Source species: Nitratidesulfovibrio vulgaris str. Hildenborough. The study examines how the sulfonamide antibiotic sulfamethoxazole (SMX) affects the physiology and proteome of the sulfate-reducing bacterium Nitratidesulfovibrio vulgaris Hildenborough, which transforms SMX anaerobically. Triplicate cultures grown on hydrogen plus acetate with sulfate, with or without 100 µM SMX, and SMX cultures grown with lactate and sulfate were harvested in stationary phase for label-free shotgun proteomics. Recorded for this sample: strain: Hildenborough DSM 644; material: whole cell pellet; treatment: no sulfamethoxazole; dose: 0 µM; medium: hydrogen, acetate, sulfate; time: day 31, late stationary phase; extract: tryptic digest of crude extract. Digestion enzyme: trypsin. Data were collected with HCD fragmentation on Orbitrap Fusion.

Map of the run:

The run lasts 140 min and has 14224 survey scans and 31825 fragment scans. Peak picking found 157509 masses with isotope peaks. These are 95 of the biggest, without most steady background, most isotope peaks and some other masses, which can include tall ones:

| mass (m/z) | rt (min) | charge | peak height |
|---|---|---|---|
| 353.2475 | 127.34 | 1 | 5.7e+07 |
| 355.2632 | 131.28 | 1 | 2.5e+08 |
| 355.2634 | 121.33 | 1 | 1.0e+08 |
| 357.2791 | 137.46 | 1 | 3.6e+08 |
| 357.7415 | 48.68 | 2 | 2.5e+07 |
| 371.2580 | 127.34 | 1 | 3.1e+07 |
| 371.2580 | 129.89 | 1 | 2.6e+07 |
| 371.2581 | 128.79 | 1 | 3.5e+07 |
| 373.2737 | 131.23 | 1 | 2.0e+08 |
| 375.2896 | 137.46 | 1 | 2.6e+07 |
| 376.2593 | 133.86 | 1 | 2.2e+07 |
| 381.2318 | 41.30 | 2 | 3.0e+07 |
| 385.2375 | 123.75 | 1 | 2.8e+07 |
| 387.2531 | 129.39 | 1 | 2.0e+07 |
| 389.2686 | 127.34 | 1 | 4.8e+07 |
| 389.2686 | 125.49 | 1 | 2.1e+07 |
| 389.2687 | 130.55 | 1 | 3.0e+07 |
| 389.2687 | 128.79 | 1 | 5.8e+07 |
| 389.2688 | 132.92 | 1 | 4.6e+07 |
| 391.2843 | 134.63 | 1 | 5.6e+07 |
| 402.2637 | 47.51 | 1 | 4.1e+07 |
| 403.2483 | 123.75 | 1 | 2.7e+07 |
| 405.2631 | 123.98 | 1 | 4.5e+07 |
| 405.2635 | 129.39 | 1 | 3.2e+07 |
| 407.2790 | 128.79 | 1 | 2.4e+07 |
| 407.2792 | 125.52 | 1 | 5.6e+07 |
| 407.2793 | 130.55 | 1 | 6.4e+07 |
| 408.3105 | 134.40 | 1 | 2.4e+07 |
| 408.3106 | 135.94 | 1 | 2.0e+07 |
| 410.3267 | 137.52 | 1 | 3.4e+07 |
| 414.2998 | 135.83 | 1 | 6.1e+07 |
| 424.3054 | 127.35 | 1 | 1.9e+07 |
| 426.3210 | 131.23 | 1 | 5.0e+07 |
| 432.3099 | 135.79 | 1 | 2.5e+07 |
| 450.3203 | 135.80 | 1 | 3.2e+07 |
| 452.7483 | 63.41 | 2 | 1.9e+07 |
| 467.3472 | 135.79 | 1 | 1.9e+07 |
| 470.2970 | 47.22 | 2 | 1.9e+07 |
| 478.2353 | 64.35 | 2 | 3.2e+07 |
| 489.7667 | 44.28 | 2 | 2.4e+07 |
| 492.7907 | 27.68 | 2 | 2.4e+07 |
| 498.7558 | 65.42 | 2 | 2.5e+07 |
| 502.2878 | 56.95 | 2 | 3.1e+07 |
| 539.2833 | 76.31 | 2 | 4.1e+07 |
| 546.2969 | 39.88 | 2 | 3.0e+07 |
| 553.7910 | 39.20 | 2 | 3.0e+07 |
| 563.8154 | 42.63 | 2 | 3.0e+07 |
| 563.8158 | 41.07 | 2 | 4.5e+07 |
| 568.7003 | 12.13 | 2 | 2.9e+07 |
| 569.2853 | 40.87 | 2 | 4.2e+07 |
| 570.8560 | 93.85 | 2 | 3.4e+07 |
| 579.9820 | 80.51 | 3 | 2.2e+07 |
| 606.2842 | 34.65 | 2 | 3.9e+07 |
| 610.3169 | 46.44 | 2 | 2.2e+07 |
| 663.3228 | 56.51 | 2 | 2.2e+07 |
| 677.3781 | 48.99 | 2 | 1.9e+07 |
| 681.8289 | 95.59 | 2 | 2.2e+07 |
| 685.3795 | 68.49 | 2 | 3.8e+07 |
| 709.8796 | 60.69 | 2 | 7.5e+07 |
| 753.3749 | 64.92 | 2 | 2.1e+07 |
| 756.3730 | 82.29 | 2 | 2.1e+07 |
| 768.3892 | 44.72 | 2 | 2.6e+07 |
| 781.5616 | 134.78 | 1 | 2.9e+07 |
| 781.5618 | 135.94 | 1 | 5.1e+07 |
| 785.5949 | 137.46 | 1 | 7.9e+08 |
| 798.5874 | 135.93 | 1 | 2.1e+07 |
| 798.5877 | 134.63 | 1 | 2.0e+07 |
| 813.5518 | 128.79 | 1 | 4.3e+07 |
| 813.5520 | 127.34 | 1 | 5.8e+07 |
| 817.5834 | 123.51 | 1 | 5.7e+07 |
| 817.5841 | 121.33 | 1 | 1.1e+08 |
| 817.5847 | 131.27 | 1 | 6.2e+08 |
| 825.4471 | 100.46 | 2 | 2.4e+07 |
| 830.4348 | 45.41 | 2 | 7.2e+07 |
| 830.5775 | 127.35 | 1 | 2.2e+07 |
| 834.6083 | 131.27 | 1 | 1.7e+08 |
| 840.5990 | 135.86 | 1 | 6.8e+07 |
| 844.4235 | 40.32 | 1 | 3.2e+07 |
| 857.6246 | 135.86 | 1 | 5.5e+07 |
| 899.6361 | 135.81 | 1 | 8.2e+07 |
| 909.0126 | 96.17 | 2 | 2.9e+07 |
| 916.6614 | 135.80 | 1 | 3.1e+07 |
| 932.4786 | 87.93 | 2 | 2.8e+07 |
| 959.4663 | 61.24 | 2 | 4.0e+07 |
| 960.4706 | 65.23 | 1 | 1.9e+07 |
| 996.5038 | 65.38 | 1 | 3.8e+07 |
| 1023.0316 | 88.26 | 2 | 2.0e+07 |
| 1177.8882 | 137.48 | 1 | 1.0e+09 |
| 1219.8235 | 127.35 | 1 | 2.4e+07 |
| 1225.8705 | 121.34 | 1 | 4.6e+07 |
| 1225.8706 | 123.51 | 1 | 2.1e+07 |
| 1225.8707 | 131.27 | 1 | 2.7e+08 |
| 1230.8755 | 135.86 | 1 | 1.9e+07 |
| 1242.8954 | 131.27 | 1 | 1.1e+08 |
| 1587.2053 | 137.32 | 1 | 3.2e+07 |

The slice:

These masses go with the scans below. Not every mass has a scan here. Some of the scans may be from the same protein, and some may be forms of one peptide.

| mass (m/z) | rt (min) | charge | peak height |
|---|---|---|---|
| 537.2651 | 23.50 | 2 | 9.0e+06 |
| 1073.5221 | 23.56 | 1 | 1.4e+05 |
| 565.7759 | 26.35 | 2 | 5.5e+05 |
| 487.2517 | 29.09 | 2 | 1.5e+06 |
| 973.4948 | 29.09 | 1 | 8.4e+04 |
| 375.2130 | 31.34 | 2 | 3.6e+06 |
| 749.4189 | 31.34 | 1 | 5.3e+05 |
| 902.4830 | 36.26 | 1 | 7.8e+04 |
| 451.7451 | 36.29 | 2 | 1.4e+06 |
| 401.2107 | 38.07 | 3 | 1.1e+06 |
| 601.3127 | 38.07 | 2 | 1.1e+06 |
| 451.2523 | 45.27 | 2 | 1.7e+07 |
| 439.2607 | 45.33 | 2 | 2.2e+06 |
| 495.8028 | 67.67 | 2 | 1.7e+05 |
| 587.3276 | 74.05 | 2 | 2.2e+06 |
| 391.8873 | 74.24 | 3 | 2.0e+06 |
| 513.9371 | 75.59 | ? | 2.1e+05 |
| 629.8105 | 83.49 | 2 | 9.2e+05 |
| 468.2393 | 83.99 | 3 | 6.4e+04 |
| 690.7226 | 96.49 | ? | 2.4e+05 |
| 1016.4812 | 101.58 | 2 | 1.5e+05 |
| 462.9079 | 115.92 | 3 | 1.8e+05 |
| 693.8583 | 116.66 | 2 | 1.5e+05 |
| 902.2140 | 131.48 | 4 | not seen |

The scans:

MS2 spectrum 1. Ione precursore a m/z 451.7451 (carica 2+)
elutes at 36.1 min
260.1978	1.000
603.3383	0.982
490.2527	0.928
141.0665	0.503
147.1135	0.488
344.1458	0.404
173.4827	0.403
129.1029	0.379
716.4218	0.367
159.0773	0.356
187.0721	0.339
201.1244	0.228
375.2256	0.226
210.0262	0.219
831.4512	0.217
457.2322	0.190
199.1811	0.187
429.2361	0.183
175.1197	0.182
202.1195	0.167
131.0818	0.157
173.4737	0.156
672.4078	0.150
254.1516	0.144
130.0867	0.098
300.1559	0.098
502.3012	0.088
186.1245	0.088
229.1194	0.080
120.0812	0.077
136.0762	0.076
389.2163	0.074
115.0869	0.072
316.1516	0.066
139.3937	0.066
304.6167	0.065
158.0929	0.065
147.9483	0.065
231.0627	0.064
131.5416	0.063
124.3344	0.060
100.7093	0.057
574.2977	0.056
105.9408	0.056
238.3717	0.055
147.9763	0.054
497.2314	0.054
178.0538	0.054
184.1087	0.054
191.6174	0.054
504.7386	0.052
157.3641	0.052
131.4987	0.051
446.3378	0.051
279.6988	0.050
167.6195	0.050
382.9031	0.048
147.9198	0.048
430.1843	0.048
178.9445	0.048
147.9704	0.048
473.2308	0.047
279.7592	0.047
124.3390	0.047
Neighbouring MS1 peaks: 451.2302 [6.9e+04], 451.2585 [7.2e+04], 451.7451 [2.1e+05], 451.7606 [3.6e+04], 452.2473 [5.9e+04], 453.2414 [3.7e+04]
Assignments: 147.1135 y1, 260.1978 y2, 375.2256 y3, 490.2527 y4, 603.3383 y5, 716.4218 y6, 831.4512 y7, 187.0721 b2, 300.1559 b3, 129.1029 y1-H2O, 130.0867 y1-NH3, 473.2308 y4-NH3, 159.0773 a2, 201.1244 DI-CO internal, 229.1194 DI internal, 231.0627 N(deam)D internal, 344.1458 LN(deam)D internal, 457.2322 DILN(deam) internal
Ranked matches:
* ADILN(deam)DIK | near certain
Source protein: ATP synthase subunit alpha (atpA, Q72E02)

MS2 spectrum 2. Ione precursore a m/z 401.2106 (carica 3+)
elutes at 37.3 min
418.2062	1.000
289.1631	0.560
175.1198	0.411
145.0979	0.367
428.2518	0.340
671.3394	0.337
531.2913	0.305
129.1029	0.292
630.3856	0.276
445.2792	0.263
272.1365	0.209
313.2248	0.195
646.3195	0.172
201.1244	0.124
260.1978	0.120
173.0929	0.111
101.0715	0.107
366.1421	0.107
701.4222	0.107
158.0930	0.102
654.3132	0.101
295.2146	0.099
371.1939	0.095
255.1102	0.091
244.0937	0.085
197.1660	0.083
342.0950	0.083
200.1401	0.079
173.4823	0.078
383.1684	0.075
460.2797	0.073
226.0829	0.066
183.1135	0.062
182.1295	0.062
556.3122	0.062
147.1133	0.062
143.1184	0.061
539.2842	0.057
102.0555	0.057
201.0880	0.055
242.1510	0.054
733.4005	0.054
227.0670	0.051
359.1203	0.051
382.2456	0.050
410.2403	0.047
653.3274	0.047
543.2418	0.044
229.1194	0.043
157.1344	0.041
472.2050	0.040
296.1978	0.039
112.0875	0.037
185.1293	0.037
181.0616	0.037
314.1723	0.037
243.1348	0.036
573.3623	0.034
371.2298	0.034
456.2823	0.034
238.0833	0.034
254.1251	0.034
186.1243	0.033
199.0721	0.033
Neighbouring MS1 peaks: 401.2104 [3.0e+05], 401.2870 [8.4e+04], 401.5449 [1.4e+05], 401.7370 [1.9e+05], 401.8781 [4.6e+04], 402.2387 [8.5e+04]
Assignments: 175.1198 y1, 289.1631 y2, 418.2062 y3, 531.2913 y4, 646.3195 y5, 200.1401 b2, 313.2248 b3, 428.2518 b4, 556.3122 b5, 671.3394 b6, 158.0930 y1-NH3, 272.1365 y2-NH3, 182.1295 b2-H2O, 183.1135 b2-NH3, 295.2146 b3-H2O, 296.1978 b3-NH3, 410.2403 b4-H2O, 539.2842 b5-NH3, 653.3274 b6-H2O, 654.3132 b6-NH3, 157.1344 AL-CO internal, 185.1293 AL internal, 201.1244 LD-CO internal, 229.1194 LD internal, 243.1348 IE internal, 244.0937 DQ internal, 359.1203 DQD internal, 472.2050 LDQD internal, 101.0715 imm. Q, 102.0555 imm. E, 112.0875 imm. R-NH3
Ranked matches:
* KALDQDIENR | near certain
Source protein: ATP synthase subunit alpha (atpA, Q72E02)
Apparently also in the isolation window: TAGLAELK (2+), giving 147.1133 y1, 173.0929 b2, 260.1978 y2, 460.2797 y4, 573.3623 y5, 630.3856 y6, 701.4222 y7

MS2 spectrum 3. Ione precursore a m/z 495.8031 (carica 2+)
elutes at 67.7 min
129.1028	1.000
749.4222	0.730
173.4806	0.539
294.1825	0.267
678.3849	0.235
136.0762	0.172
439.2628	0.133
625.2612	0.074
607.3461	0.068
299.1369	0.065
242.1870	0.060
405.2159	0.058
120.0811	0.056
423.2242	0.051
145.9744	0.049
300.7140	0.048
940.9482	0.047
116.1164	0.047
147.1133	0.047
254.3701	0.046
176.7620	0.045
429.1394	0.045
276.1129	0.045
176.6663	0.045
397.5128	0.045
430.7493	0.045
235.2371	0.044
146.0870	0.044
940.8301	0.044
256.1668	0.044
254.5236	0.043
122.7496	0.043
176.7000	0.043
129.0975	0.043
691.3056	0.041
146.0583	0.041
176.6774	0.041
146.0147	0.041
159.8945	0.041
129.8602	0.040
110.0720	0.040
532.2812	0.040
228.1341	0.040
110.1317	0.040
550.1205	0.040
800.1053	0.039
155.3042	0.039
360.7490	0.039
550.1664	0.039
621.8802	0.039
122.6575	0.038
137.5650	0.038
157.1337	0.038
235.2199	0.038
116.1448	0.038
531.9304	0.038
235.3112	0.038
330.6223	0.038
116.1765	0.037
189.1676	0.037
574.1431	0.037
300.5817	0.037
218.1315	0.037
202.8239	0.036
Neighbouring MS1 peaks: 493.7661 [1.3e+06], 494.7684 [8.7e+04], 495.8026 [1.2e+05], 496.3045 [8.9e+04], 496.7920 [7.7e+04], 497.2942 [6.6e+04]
Assignments: 147.1133 y1, 294.1825 y2, 423.2242 y3, 607.3461 y5, 678.3849 y6, 749.4222 y7, 439.2628 y8^2, 242.1870 b2, 129.1028 y1-H2O, 405.2159 y3-H2O, 430.7493 y8-NH3^2, 256.1668 AAI internal, 120.0811 imm. F
Ranked matches:
* LKAAIAEFK | near certain
Source protein: ATP synthase subunit alpha (atpA, Q72E02)

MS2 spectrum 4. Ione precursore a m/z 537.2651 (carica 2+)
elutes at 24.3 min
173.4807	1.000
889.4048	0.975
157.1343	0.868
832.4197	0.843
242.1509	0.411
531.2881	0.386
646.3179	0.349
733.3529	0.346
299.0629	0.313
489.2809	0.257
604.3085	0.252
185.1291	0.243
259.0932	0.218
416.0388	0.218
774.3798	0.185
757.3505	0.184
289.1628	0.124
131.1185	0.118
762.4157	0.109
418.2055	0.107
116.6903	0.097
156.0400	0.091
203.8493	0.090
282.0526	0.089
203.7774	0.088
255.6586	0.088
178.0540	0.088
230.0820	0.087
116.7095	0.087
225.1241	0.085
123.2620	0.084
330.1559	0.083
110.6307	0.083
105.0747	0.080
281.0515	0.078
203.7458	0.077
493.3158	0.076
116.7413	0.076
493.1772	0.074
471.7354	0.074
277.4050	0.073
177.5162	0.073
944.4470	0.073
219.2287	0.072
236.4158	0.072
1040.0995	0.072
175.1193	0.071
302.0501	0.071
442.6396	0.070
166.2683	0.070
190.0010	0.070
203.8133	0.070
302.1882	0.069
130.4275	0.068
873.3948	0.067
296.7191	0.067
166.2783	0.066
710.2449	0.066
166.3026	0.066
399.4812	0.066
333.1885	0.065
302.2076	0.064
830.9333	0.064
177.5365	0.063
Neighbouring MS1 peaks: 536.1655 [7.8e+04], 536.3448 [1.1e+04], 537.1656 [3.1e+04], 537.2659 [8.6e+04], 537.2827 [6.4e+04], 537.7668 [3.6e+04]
Against scan 2, the neutral mass is about 128.09 Da lighter. Recurring here: that scan's y1, y2, y3, y4 and y5. Shifted by that mass: that scan's b3 to 185.1291 (b2 here).
Assignments: 175.1193 y1, 289.1628 y2, 418.2055 y3, 531.2881 y4, 646.3179 y5, 774.3798 y6, 889.4048 y7, 185.1291 b2, 757.3505 y6-NH3, 157.1343 a2
Ranked matches:
* ALDQDIENR | near certain
Source protein: ATP synthase subunit alpha (atpA, Q72E02)

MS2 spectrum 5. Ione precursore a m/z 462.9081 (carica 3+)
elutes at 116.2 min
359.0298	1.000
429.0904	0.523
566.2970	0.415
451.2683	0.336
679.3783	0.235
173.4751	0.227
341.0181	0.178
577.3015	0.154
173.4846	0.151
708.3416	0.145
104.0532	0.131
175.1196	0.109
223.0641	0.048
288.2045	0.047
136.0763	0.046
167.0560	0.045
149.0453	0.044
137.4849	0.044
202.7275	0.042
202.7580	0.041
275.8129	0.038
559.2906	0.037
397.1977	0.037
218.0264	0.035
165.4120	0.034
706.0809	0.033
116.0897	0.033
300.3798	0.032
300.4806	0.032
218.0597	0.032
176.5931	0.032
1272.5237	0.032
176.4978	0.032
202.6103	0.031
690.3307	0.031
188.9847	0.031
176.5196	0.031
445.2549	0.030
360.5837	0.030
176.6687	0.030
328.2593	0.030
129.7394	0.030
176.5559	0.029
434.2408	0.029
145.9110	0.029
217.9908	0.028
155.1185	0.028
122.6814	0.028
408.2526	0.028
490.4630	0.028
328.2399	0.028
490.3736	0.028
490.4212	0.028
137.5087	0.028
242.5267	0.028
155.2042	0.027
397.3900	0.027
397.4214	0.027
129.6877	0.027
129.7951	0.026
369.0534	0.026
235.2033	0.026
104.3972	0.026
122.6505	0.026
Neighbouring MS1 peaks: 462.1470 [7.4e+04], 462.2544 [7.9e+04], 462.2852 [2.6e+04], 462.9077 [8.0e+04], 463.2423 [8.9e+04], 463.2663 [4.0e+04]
Assignments: 175.1196 y1, 288.2045 y2, 451.2683 y3, 566.2970 y4, 679.3783 y5, 577.3015 b5, 708.3416 b6, 434.2408 y3-NH3, 397.1977 y6-NH3^2, 559.2906 b5-H2O, 690.3307 b6-H2O, 104.0532 imm. M, 136.0763 imm. Y
Ranked matches:
* KFETAMLDYLR | near certain
Source protein: ATP synthase subunit alpha (atpA, Q72E02)

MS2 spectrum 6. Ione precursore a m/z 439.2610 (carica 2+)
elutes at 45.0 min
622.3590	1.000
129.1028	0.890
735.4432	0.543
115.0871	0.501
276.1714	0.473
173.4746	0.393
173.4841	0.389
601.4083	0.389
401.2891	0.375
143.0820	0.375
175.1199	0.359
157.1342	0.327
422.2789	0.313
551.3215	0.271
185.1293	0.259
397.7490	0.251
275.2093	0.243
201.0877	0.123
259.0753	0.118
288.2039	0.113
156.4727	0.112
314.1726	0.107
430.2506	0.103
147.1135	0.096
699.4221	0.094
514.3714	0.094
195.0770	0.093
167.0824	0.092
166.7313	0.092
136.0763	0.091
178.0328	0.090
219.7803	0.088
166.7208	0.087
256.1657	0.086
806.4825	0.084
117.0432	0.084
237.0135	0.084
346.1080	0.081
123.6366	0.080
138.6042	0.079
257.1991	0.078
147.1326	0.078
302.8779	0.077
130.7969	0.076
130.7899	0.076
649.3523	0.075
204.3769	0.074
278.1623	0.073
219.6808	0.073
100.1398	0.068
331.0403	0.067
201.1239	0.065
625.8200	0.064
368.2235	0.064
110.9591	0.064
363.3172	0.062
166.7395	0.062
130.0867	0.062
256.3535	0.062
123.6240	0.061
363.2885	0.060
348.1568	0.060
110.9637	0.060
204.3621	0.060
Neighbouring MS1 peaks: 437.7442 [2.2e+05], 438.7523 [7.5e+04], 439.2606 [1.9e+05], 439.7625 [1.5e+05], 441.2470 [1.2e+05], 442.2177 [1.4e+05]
Assignments: 147.1135 y1, 275.2093 y2, 422.2789 y3, 551.3215 y4, 622.3590 y5, 735.4432 y6, 368.2235 y6^2, 806.4825 y7, 143.0820 b2, 256.1657 b3, 129.1028 y1-H2O, 130.0867 y1-NH3, 257.1991 y2-H2O, 115.0871 a2, 314.1726 IAE internal, 348.1568 AEF internal
Ranked matches:
* AAIAEFKK | near certain
Source protein: ATP synthase subunit alpha (atpA, Q72E02)

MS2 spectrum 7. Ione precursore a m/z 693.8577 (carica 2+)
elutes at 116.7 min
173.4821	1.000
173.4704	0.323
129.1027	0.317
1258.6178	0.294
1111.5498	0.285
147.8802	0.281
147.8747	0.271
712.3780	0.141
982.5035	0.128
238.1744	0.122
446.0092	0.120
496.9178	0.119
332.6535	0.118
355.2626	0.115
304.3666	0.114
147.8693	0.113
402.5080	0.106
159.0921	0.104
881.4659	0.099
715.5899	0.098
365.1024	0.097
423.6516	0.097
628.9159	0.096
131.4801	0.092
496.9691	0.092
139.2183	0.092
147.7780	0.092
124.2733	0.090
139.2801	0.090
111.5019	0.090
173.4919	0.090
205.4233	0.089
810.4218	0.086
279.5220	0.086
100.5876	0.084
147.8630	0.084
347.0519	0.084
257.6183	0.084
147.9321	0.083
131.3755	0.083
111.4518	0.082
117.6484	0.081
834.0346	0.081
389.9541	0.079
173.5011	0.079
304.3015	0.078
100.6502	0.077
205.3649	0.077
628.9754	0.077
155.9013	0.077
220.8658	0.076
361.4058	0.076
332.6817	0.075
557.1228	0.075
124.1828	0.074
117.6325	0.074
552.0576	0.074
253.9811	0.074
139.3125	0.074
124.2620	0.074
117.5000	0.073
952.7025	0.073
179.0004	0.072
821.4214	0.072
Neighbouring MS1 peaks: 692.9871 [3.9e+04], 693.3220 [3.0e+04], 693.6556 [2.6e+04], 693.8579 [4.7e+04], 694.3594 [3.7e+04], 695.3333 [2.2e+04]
Assignments: 810.4218 y6, 881.4659 y7, 982.5035 y8, 1111.5498 y9, 1258.6178 y10, 821.4214 b7
Ranked matches:
* KFETAMLDYLR | very likely
Source protein: ATP synthase subunit alpha (atpA, Q72E02)

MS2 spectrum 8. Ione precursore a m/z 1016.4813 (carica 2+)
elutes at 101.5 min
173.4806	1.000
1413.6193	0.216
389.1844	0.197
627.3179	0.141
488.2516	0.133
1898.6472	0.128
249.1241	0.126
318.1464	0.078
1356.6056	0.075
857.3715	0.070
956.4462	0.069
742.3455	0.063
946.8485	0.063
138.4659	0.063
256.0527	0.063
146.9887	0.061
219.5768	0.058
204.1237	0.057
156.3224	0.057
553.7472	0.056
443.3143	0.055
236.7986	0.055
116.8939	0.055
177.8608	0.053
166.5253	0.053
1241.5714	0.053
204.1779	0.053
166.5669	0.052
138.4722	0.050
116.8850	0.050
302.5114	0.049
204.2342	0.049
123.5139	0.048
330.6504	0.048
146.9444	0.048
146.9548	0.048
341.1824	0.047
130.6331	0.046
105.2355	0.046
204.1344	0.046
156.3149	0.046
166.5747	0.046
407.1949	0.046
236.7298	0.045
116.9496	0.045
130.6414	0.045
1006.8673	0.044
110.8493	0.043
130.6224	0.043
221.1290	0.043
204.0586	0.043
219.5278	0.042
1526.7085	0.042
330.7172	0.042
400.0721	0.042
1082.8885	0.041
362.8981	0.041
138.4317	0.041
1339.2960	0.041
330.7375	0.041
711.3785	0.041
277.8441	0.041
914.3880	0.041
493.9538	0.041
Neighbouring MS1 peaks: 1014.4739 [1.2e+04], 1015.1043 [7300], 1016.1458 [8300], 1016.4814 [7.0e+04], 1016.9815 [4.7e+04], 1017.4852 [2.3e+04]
Assignments: 627.3179 y5, 742.3455 y6, 857.3715 y7, 956.4462 y8, 1241.5714 y11, 1356.6056 y12, 1413.6193 y13, 1526.7085 y14, 249.1241 b2, 407.1949 b4, 318.1464 b3-H2O, 389.1844 b4-H2O, 488.2516 b5-H2O, 221.1290 a2
Ranked matches:
* TFSAVLGN(deam)GEVVDDFDFAK | near certain
Source protein: Thioredoxin peroxidase (DVU_2247, Q729V1)

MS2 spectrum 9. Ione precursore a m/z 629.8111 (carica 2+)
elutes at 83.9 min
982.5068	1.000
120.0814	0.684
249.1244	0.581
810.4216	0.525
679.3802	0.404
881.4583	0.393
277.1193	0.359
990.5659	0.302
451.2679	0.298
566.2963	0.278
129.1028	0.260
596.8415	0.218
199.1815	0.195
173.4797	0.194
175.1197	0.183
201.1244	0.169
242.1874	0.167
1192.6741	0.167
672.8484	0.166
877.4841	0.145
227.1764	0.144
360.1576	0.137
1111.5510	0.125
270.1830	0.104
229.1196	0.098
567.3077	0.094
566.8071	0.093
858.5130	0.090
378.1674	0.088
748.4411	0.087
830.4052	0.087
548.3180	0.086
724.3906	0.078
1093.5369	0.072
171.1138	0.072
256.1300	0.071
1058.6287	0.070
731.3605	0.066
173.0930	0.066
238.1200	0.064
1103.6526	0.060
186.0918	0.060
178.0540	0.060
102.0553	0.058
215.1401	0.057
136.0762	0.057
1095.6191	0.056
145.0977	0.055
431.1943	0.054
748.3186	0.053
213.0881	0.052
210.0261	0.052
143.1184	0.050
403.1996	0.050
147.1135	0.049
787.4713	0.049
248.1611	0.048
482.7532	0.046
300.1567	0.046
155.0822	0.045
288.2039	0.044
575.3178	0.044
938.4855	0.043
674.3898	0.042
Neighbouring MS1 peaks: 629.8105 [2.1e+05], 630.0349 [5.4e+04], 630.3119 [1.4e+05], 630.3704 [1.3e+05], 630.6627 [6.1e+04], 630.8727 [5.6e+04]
Against scan 7, this peptide measures about 128.09 Da lighter. Shared peaks include that scan's y6, y7, y8 and y9.
Assignments: 175.1197 y1, 288.2039 y2, 451.2679 y3, 566.2963 y4, 679.3802 y5, 810.4216 y6, 881.4583 y7, 982.5068 y8, 1111.5510 y9, 277.1193 b2, 378.1674 b3, 482.7532 y8-H2O^2, 1093.5369 y9-H2O, 360.1576 b3-H2O, 431.1943 b4-H2O, 249.1244 a2, 145.0977 TA-CO internal, 155.0822 TA-H2O internal, 173.0930 TA internal, 201.1244 LD-CO internal, 229.1196 LD internal, 102.0553 imm. E, 120.0814 imm. F, 136.0762 imm. Y
Ranked matches:
* FETAMLDYLR | near certain
Source protein: ATP synthase subunit alpha (atpA, Q72E02)

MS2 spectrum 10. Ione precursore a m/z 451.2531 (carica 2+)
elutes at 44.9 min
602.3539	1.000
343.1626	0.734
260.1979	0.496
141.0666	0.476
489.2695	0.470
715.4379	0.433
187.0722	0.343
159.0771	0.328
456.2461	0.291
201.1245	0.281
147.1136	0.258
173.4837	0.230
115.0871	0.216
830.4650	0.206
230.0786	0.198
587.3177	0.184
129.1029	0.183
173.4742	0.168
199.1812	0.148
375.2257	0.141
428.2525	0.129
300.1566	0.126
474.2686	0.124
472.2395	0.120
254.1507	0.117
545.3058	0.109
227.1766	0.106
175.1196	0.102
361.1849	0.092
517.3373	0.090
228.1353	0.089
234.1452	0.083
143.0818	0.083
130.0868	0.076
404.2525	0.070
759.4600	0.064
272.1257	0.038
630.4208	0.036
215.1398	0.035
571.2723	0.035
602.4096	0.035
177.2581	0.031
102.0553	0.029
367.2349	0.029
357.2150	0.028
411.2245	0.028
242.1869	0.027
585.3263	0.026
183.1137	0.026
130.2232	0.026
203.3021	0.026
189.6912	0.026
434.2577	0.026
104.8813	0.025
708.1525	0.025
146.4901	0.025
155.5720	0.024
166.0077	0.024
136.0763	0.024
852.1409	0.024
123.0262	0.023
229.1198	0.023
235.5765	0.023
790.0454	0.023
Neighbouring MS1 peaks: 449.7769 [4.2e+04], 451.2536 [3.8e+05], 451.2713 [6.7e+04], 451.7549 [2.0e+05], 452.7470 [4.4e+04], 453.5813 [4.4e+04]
Compared with scan 1, this peptide measures about 0.98 Da lighter. Shared peaks include that scan's b2, b3, y1, y2 and y3. Shifted by that mass: that scan's y4 to 489.2695, y5 to 602.3539, y6 to 715.4379, y7 to 830.4650.
Assignments: 147.1136 y1, 260.1979 y2, 375.2257 y3, 489.2695 y4, 602.3539 y5, 715.4379 y6, 830.4650 y7, 187.0722 b2, 300.1566 b3, 129.1029 y1-H2O, 130.0868 y1-NH3, 242.1869 y2-H2O, 357.2150 y3-H2O, 472.2395 y4-NH3, 585.3263 y5-NH3, 159.0771 a2, 199.1812 IL-CO internal, 201.1245 DI-CO internal, 227.1766 IL internal, 228.1353 LN internal, 229.1198 DI internal, 230.0786 ND internal, 343.1626 LND internal, 456.2461 DILN internal
Ranked matches:
* ADILNDIK | near certain
Source protein: ATP synthase subunit alpha (atpA, Q72E02)
Apparently also in the isolation window: AAELLGISK (2+), giving 143.0818 b2, 234.1452 y2, 272.1257 b3, 404.2525 y4, 517.3373 y5, 630.4208 y6, 759.4600 y7

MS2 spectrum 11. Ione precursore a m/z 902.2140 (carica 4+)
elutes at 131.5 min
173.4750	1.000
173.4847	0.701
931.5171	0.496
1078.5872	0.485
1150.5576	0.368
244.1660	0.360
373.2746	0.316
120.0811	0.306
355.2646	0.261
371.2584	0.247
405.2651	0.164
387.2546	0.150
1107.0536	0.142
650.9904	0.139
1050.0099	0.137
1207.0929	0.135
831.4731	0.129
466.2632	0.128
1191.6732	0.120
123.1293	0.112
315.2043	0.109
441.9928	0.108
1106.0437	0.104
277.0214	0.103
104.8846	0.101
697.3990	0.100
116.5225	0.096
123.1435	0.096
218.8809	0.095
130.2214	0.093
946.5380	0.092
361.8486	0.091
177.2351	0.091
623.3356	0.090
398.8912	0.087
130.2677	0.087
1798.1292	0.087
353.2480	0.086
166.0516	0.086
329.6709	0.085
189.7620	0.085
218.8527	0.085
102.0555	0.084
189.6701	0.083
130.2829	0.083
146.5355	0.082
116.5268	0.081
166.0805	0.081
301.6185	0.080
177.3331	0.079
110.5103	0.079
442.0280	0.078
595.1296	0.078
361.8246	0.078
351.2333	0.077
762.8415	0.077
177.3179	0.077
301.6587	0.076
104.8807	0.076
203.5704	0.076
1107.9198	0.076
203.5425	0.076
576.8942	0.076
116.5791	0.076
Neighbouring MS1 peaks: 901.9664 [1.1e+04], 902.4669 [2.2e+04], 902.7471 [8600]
Assignments: none
Ranked matches: no peptide assigned

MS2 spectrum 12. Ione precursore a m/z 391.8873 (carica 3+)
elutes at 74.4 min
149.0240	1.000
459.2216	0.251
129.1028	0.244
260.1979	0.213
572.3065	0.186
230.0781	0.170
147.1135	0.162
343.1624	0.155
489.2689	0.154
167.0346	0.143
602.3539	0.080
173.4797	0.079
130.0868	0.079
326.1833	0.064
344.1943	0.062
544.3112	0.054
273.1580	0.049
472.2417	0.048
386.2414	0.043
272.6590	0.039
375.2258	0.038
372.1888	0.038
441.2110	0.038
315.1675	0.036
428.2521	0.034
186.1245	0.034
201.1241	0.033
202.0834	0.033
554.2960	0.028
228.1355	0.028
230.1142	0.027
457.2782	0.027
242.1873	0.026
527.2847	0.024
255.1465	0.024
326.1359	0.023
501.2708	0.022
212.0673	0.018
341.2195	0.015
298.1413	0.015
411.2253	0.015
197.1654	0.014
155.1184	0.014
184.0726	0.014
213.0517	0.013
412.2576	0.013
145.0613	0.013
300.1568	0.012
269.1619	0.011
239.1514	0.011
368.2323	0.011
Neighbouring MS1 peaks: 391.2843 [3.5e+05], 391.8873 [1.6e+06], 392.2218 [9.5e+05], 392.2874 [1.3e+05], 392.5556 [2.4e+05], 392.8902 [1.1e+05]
Compared with scan 10, the neutral mass is about 272.15 Da heavier. Recurring here: scan 10's y1, y2, y3, y4 and y5. Shifted by that mass: that scan's b2 to 459.2216 (b5 here), b3 to 572.3065 (b6 here).
Assignments: 147.1135 y1, 260.1979 y2, 375.2258 y3, 489.2689 y4, 602.3539 y5, 145.0613 b2, 273.1580 b3, 344.1943 b4, 459.2216 b5, 230.1142 b5^2, 572.3065 b6, 129.1028 y1-H2O, 130.0868 y1-NH3, 242.1873 y2-H2O, 472.2417 y4-NH3, 255.1465 b3-H2O, 326.1833 b4-H2O, 441.2110 b5-H2O, 554.2960 b6-H2O, 544.3112 a6, 300.1568 ADI internal, 315.1675 KAD internal, 341.2195 ILN internal, 343.1624 LND internal, 372.1888 GKAD internal, 428.2521 KADI internal
Ranked matches:
* SGKADILNDIK | near certain
Source protein: ATP synthase subunit alpha (atpA, Q72E02)

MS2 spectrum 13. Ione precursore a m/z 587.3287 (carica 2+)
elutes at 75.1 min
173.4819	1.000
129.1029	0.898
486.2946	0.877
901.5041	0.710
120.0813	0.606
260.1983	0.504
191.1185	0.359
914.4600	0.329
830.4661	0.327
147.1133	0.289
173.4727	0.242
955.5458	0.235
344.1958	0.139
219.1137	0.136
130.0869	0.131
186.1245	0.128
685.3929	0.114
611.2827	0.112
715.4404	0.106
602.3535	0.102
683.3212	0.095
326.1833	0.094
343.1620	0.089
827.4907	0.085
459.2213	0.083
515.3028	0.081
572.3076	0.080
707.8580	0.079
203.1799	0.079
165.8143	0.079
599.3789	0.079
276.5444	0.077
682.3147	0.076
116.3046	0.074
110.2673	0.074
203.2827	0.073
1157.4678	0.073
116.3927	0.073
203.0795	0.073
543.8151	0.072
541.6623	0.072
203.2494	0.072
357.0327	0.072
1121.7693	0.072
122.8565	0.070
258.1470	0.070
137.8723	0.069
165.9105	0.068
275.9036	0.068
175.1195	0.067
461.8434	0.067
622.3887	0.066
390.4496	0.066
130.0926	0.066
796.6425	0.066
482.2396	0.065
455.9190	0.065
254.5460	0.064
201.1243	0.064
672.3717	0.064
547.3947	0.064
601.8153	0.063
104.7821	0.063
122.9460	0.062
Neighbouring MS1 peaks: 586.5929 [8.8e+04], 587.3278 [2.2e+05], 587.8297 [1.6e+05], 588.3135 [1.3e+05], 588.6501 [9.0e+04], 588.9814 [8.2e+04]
The same neutral mass as scan 12, in a different charge state. Recurring here: that scan's b4, b5, b6, y1, y2 and y5.
Assignments: 147.1133 y1, 260.1983 y2, 602.3535 y5, 715.4404 y6, 830.4661 y7, 901.5041 y8, 515.3028 y9^2, 543.8151 y10^2, 344.1958 b4, 459.2213 b5, 572.3076 b6, 685.3929 b7, 914.4600 b9, 129.1029 y1-H2O, 130.0869 y1-NH3, 326.1833 b4-H2O, 343.1620 LND internal
Ranked matches:
* SGKADILNDIK | near certain
Source protein: ATP synthase subunit alpha (atpA, Q72E02)

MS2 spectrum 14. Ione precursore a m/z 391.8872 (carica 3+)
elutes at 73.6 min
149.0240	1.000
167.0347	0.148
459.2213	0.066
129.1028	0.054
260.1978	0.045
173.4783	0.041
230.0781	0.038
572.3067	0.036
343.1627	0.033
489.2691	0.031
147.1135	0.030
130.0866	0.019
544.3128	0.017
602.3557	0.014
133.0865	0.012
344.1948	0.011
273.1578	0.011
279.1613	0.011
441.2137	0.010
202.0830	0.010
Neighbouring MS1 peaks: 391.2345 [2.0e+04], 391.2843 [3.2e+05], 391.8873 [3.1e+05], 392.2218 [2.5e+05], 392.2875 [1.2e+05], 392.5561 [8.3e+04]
Same precursor as scan 12. Shared peaks include scan 12's b3, b4, b5, b6, y1, y2, y4 and y5.
Assignments: 147.1135 y1, 260.1978 y2, 489.2691 y4, 602.3557 y5, 273.1578 b3, 344.1948 b4, 459.2213 b5, 572.3067 b6, 129.1028 y1-H2O, 130.0866 y1-NH3, 441.2137 b5-H2O, 544.3128 a6
Ranked matches:
* SGKADILNDIK | near certain
Source protein: ATP synthase subunit alpha (atpA, Q72E02)

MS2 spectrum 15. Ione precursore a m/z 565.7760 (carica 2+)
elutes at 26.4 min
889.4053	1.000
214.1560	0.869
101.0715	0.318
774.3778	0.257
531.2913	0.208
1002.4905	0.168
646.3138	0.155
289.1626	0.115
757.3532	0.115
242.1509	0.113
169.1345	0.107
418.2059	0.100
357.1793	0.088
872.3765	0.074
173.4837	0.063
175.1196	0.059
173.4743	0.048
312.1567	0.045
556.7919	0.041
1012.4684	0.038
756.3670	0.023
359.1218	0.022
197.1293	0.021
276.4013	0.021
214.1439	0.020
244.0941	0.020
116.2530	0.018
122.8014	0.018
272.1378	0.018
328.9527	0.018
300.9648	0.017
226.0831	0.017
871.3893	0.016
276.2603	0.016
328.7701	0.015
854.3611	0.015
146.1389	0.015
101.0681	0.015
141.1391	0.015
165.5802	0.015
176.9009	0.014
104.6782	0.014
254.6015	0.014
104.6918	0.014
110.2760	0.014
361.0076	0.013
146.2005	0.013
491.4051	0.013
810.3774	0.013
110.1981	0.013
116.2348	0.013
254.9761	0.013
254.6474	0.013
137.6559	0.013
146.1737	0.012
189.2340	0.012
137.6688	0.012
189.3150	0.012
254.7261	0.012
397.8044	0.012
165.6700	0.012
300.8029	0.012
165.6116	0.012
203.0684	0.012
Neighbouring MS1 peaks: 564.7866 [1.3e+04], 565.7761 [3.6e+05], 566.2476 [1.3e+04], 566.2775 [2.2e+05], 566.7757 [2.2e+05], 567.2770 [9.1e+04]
Compared with scan 4, this peptide measures about 57.02 Da heavier. The peaks in common include scan 4's y1, y2, y3, y4, y5, y6 and y7. Moved by the same mass: scan 4's b2 to 242.1509.
Assignments: 175.1196 y1, 289.1626 y2, 418.2059 y3, 531.2913 y4, 646.3138 y5, 774.3778 y6, 889.4053 y7, 1002.4905 y8, 242.1509 b2, 357.1793 b3, 272.1378 y2-NH3, 756.3670 y6-H2O, 757.3532 y6-NH3, 871.3893 y7-H2O, 872.3765 y7-NH3, 101.0715 a1, 214.1560 a2, 244.0941 DQ internal, 359.1218 DQD internal
Ranked matches:
* (cam)-ALDQDIENR | likely
Source protein: ATP synthase subunit alpha (atpA, Q72E02), if the peptide is right

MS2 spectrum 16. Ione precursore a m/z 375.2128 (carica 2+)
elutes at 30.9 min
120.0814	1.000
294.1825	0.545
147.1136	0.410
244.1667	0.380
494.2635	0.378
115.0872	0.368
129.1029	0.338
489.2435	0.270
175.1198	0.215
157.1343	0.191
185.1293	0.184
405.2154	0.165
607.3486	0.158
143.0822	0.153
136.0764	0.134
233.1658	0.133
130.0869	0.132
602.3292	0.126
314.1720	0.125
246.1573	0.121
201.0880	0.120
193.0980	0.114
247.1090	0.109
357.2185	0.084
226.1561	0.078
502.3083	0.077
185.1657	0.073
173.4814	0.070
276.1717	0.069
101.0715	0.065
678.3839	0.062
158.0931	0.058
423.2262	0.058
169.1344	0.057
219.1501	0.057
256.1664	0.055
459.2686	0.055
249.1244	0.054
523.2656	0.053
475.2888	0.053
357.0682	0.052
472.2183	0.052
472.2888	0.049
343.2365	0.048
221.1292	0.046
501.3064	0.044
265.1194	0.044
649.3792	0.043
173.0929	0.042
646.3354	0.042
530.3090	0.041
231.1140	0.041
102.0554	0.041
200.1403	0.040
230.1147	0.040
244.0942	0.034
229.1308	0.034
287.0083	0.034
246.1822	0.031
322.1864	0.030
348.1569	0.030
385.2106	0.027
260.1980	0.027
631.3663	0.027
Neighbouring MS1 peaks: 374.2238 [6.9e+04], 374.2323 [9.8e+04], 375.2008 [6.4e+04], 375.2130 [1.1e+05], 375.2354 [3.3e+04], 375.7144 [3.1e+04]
Against scan 6, the neutral mass is about 128.10 Da lighter. The peaks in common include that scan's b2, b3 and y1. Moved by the same mass: scan 6's y3 to 294.1825 (y2 here), y4 to 423.2262 (y3 here), y5 to 494.2635 (y4 here), y6 to 607.3486 (y5 here), y7 to 678.3839 (y6 here).
Assignments: 147.1136 y1, 294.1825 y2, 423.2262 y3, 494.2635 y4, 607.3486 y5, 678.3839 y6, 143.0822 b2, 256.1664 b3, 129.1029 y1-H2O, 130.0869 y1-NH3, 276.1717 y2-H2O, 405.2154 y3-H2O, 115.0872 a2, 157.1343 AI-CO internal, 173.0929 AE-CO internal, 185.1293 AI internal, 201.0880 AE internal, 314.1720 IAE internal, 348.1569 AEF internal, 385.2106 AIAE internal, 102.0554 imm. E, 120.0814 imm. F
Ranked matches:
* AAIAEFK | near certain
Source protein: ATP synthase subunit alpha (atpA, Q72E02)

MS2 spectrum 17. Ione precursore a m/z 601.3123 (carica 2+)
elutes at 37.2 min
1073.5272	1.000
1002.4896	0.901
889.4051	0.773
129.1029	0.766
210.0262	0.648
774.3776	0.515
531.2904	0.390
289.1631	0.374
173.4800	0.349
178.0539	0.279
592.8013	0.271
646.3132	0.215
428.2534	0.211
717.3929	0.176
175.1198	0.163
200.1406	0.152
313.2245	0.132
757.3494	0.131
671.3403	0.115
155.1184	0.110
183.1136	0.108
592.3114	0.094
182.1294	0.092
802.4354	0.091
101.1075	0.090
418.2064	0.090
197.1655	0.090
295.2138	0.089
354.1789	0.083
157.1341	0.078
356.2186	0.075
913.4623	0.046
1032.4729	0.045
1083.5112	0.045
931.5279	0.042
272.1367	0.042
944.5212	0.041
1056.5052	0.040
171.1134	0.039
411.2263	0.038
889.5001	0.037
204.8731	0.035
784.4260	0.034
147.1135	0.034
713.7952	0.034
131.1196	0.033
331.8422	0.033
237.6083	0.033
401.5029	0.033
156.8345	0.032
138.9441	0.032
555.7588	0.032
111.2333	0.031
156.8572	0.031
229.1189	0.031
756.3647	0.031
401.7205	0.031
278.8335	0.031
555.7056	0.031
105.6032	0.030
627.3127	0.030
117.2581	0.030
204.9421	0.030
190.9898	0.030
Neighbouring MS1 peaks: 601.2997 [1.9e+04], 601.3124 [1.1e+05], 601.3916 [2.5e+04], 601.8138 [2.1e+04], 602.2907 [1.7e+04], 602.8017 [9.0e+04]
The same neutral mass as scan 2, at another charge and at about the same time. Shared peaks include that scan's b3, b4, b6, y1, y2, y3, y4 and y5.
Assignments: 175.1198 y1, 289.1631 y2, 418.2064 y3, 531.2904 y4, 646.3132 y5, 774.3776 y6, 889.4051 y7, 1002.4896 y8, 1073.5272 y9, 200.1406 b2, 313.2245 b3, 428.2534 b4, 671.3403 b6, 784.4260 b7, 913.4623 b8, 272.1367 y2-NH3, 756.3647 y6-H2O, 757.3494 y6-NH3, 1056.5052 y9-NH3, 182.1294 b2-H2O, 183.1136 b2-NH3, 295.2138 b3-H2O, 411.2263 b4-NH3, 101.1075 a1, 592.3114 parent-H2O^2, 592.8013 parent-NH3^2, 229.1189 LD internal
Ranked matches:
* KALDQDIENR | near certain
Source protein: ATP synthase subunit alpha (atpA, Q72E02)

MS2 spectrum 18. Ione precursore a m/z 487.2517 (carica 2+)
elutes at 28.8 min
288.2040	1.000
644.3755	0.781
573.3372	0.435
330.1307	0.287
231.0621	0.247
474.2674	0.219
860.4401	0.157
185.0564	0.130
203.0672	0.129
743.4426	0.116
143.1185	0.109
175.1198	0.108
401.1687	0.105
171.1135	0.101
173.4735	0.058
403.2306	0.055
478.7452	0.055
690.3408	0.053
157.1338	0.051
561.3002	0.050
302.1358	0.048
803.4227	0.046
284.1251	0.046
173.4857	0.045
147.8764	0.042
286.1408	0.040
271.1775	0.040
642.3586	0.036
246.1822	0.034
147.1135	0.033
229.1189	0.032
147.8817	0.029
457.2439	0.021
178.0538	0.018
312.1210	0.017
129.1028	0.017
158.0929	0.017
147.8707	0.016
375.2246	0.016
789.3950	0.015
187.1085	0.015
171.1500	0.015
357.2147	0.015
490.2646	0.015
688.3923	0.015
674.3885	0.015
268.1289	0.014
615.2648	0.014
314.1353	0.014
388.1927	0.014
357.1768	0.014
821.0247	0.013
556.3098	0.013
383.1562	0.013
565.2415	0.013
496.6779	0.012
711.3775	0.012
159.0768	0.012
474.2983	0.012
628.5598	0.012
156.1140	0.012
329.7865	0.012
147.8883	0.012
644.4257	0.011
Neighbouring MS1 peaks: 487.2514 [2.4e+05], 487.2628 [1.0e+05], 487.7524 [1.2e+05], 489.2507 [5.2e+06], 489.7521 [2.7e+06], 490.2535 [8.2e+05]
Assignments: 175.1198 y1, 288.2040 y2, 403.2306 y3, 474.2674 y4, 573.3372 y5, 644.3755 y6, 743.4426 y7, 231.0621 b2, 330.1307 b3, 401.1687 b4, 158.0929 y1-NH3, 271.1775 y2-NH3, 457.2439 y4-NH3, 556.3098 y5-NH3, 312.1210 b3-H2O, 383.1562 b4-H2O, 203.0672 a2, 302.1358 a3, 143.1185 VA-CO internal, 171.1135 VA internal, 229.1189 DI internal, 286.1408 DVA internal, 357.1768 AVAD internal
Ranked matches:
* DDVAVADIR | near certain
Source protein: ATP synthase subunit alpha (atpA, Q72E02)

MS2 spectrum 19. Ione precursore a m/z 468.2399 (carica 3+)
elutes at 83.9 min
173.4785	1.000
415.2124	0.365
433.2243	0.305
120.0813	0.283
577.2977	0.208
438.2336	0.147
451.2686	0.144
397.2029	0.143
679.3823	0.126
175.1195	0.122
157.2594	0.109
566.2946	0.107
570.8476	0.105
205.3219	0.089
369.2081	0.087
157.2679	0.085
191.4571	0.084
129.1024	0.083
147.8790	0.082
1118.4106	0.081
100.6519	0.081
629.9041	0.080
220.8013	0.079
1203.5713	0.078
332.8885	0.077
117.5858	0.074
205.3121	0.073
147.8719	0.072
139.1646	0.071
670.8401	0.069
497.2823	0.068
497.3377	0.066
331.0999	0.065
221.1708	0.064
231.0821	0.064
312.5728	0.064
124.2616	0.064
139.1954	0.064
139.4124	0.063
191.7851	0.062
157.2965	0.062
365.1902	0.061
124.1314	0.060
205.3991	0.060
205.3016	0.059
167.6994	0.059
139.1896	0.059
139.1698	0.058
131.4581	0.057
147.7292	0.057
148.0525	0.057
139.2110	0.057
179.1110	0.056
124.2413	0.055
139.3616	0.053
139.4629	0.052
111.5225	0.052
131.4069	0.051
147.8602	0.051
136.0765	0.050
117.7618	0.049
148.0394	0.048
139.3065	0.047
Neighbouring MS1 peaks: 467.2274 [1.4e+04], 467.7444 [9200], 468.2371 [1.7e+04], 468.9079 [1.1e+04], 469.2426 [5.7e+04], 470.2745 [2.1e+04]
Against scan 5, this peptide measures about 16.00 Da heavier. Shared peaks include scan 5's b5, y1, y3, y4 and y5.
Assignments: 175.1195 y1, 451.2686 y3, 566.2946 y4, 679.3823 y5, 577.2977 b5, 120.0813 imm. F, 136.0765 imm. Y
Ranked matches:
* KFETAM(ox)LDYLR | near certain
Source protein: ATP synthase subunit alpha (atpA, Q72E02)

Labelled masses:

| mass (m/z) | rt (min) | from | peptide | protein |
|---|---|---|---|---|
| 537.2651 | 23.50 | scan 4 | ALDQDIENR | atpA |
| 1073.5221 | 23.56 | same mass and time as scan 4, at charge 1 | ALDQDIENR | atpA |
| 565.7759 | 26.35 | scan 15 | (cam)-ALDQDIENR (uncertain) | atpA, if the peptide is right |
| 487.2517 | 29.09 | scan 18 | DDVAVADIR | atpA |
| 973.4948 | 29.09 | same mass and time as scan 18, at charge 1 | DDVAVADIR | atpA |
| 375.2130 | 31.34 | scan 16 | AAIAEFK | atpA |
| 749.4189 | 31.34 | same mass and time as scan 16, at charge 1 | AAIAEFK | atpA |
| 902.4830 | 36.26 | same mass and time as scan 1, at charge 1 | ADILN(deam)DIK | atpA |
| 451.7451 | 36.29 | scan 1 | ADILN(deam)DIK | atpA |
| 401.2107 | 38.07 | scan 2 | KALDQDIENR | atpA |
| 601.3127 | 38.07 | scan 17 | KALDQDIENR | atpA |
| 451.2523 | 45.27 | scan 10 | ADILNDIK | atpA |
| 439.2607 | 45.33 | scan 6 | AAIAEFKK | atpA |
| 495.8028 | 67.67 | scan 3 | LKAAIAEFK | atpA |
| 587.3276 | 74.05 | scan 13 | SGKADILNDIK | atpA |
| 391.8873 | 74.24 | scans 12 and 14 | SGKADILNDIK | atpA |
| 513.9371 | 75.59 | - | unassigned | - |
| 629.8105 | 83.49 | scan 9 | FETAMLDYLR | atpA |
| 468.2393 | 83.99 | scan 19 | KFETAM(ox)LDYLR | atpA |
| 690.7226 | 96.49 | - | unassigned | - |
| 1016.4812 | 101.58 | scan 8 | TFSAVLGN(deam)GEVVDDFDFAK | Thioredoxin peroxidase (Q729V1) |
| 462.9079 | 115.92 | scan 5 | KFETAMLDYLR | atpA |
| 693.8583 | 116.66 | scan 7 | KFETAMLDYLR | atpA |
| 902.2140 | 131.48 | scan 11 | unassigned | - |

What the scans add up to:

- Scans 1, 2, 3, 4, 5, 6, 7, 9, 10, 12, 13, 14, 16, 17, 18 and 19: 10 peptides of ATP synthase subunit alpha (atpA, Q72E02). These scans cover residues 446-476 and 479-498 of its 502 residues. Scan 15 may belong here too.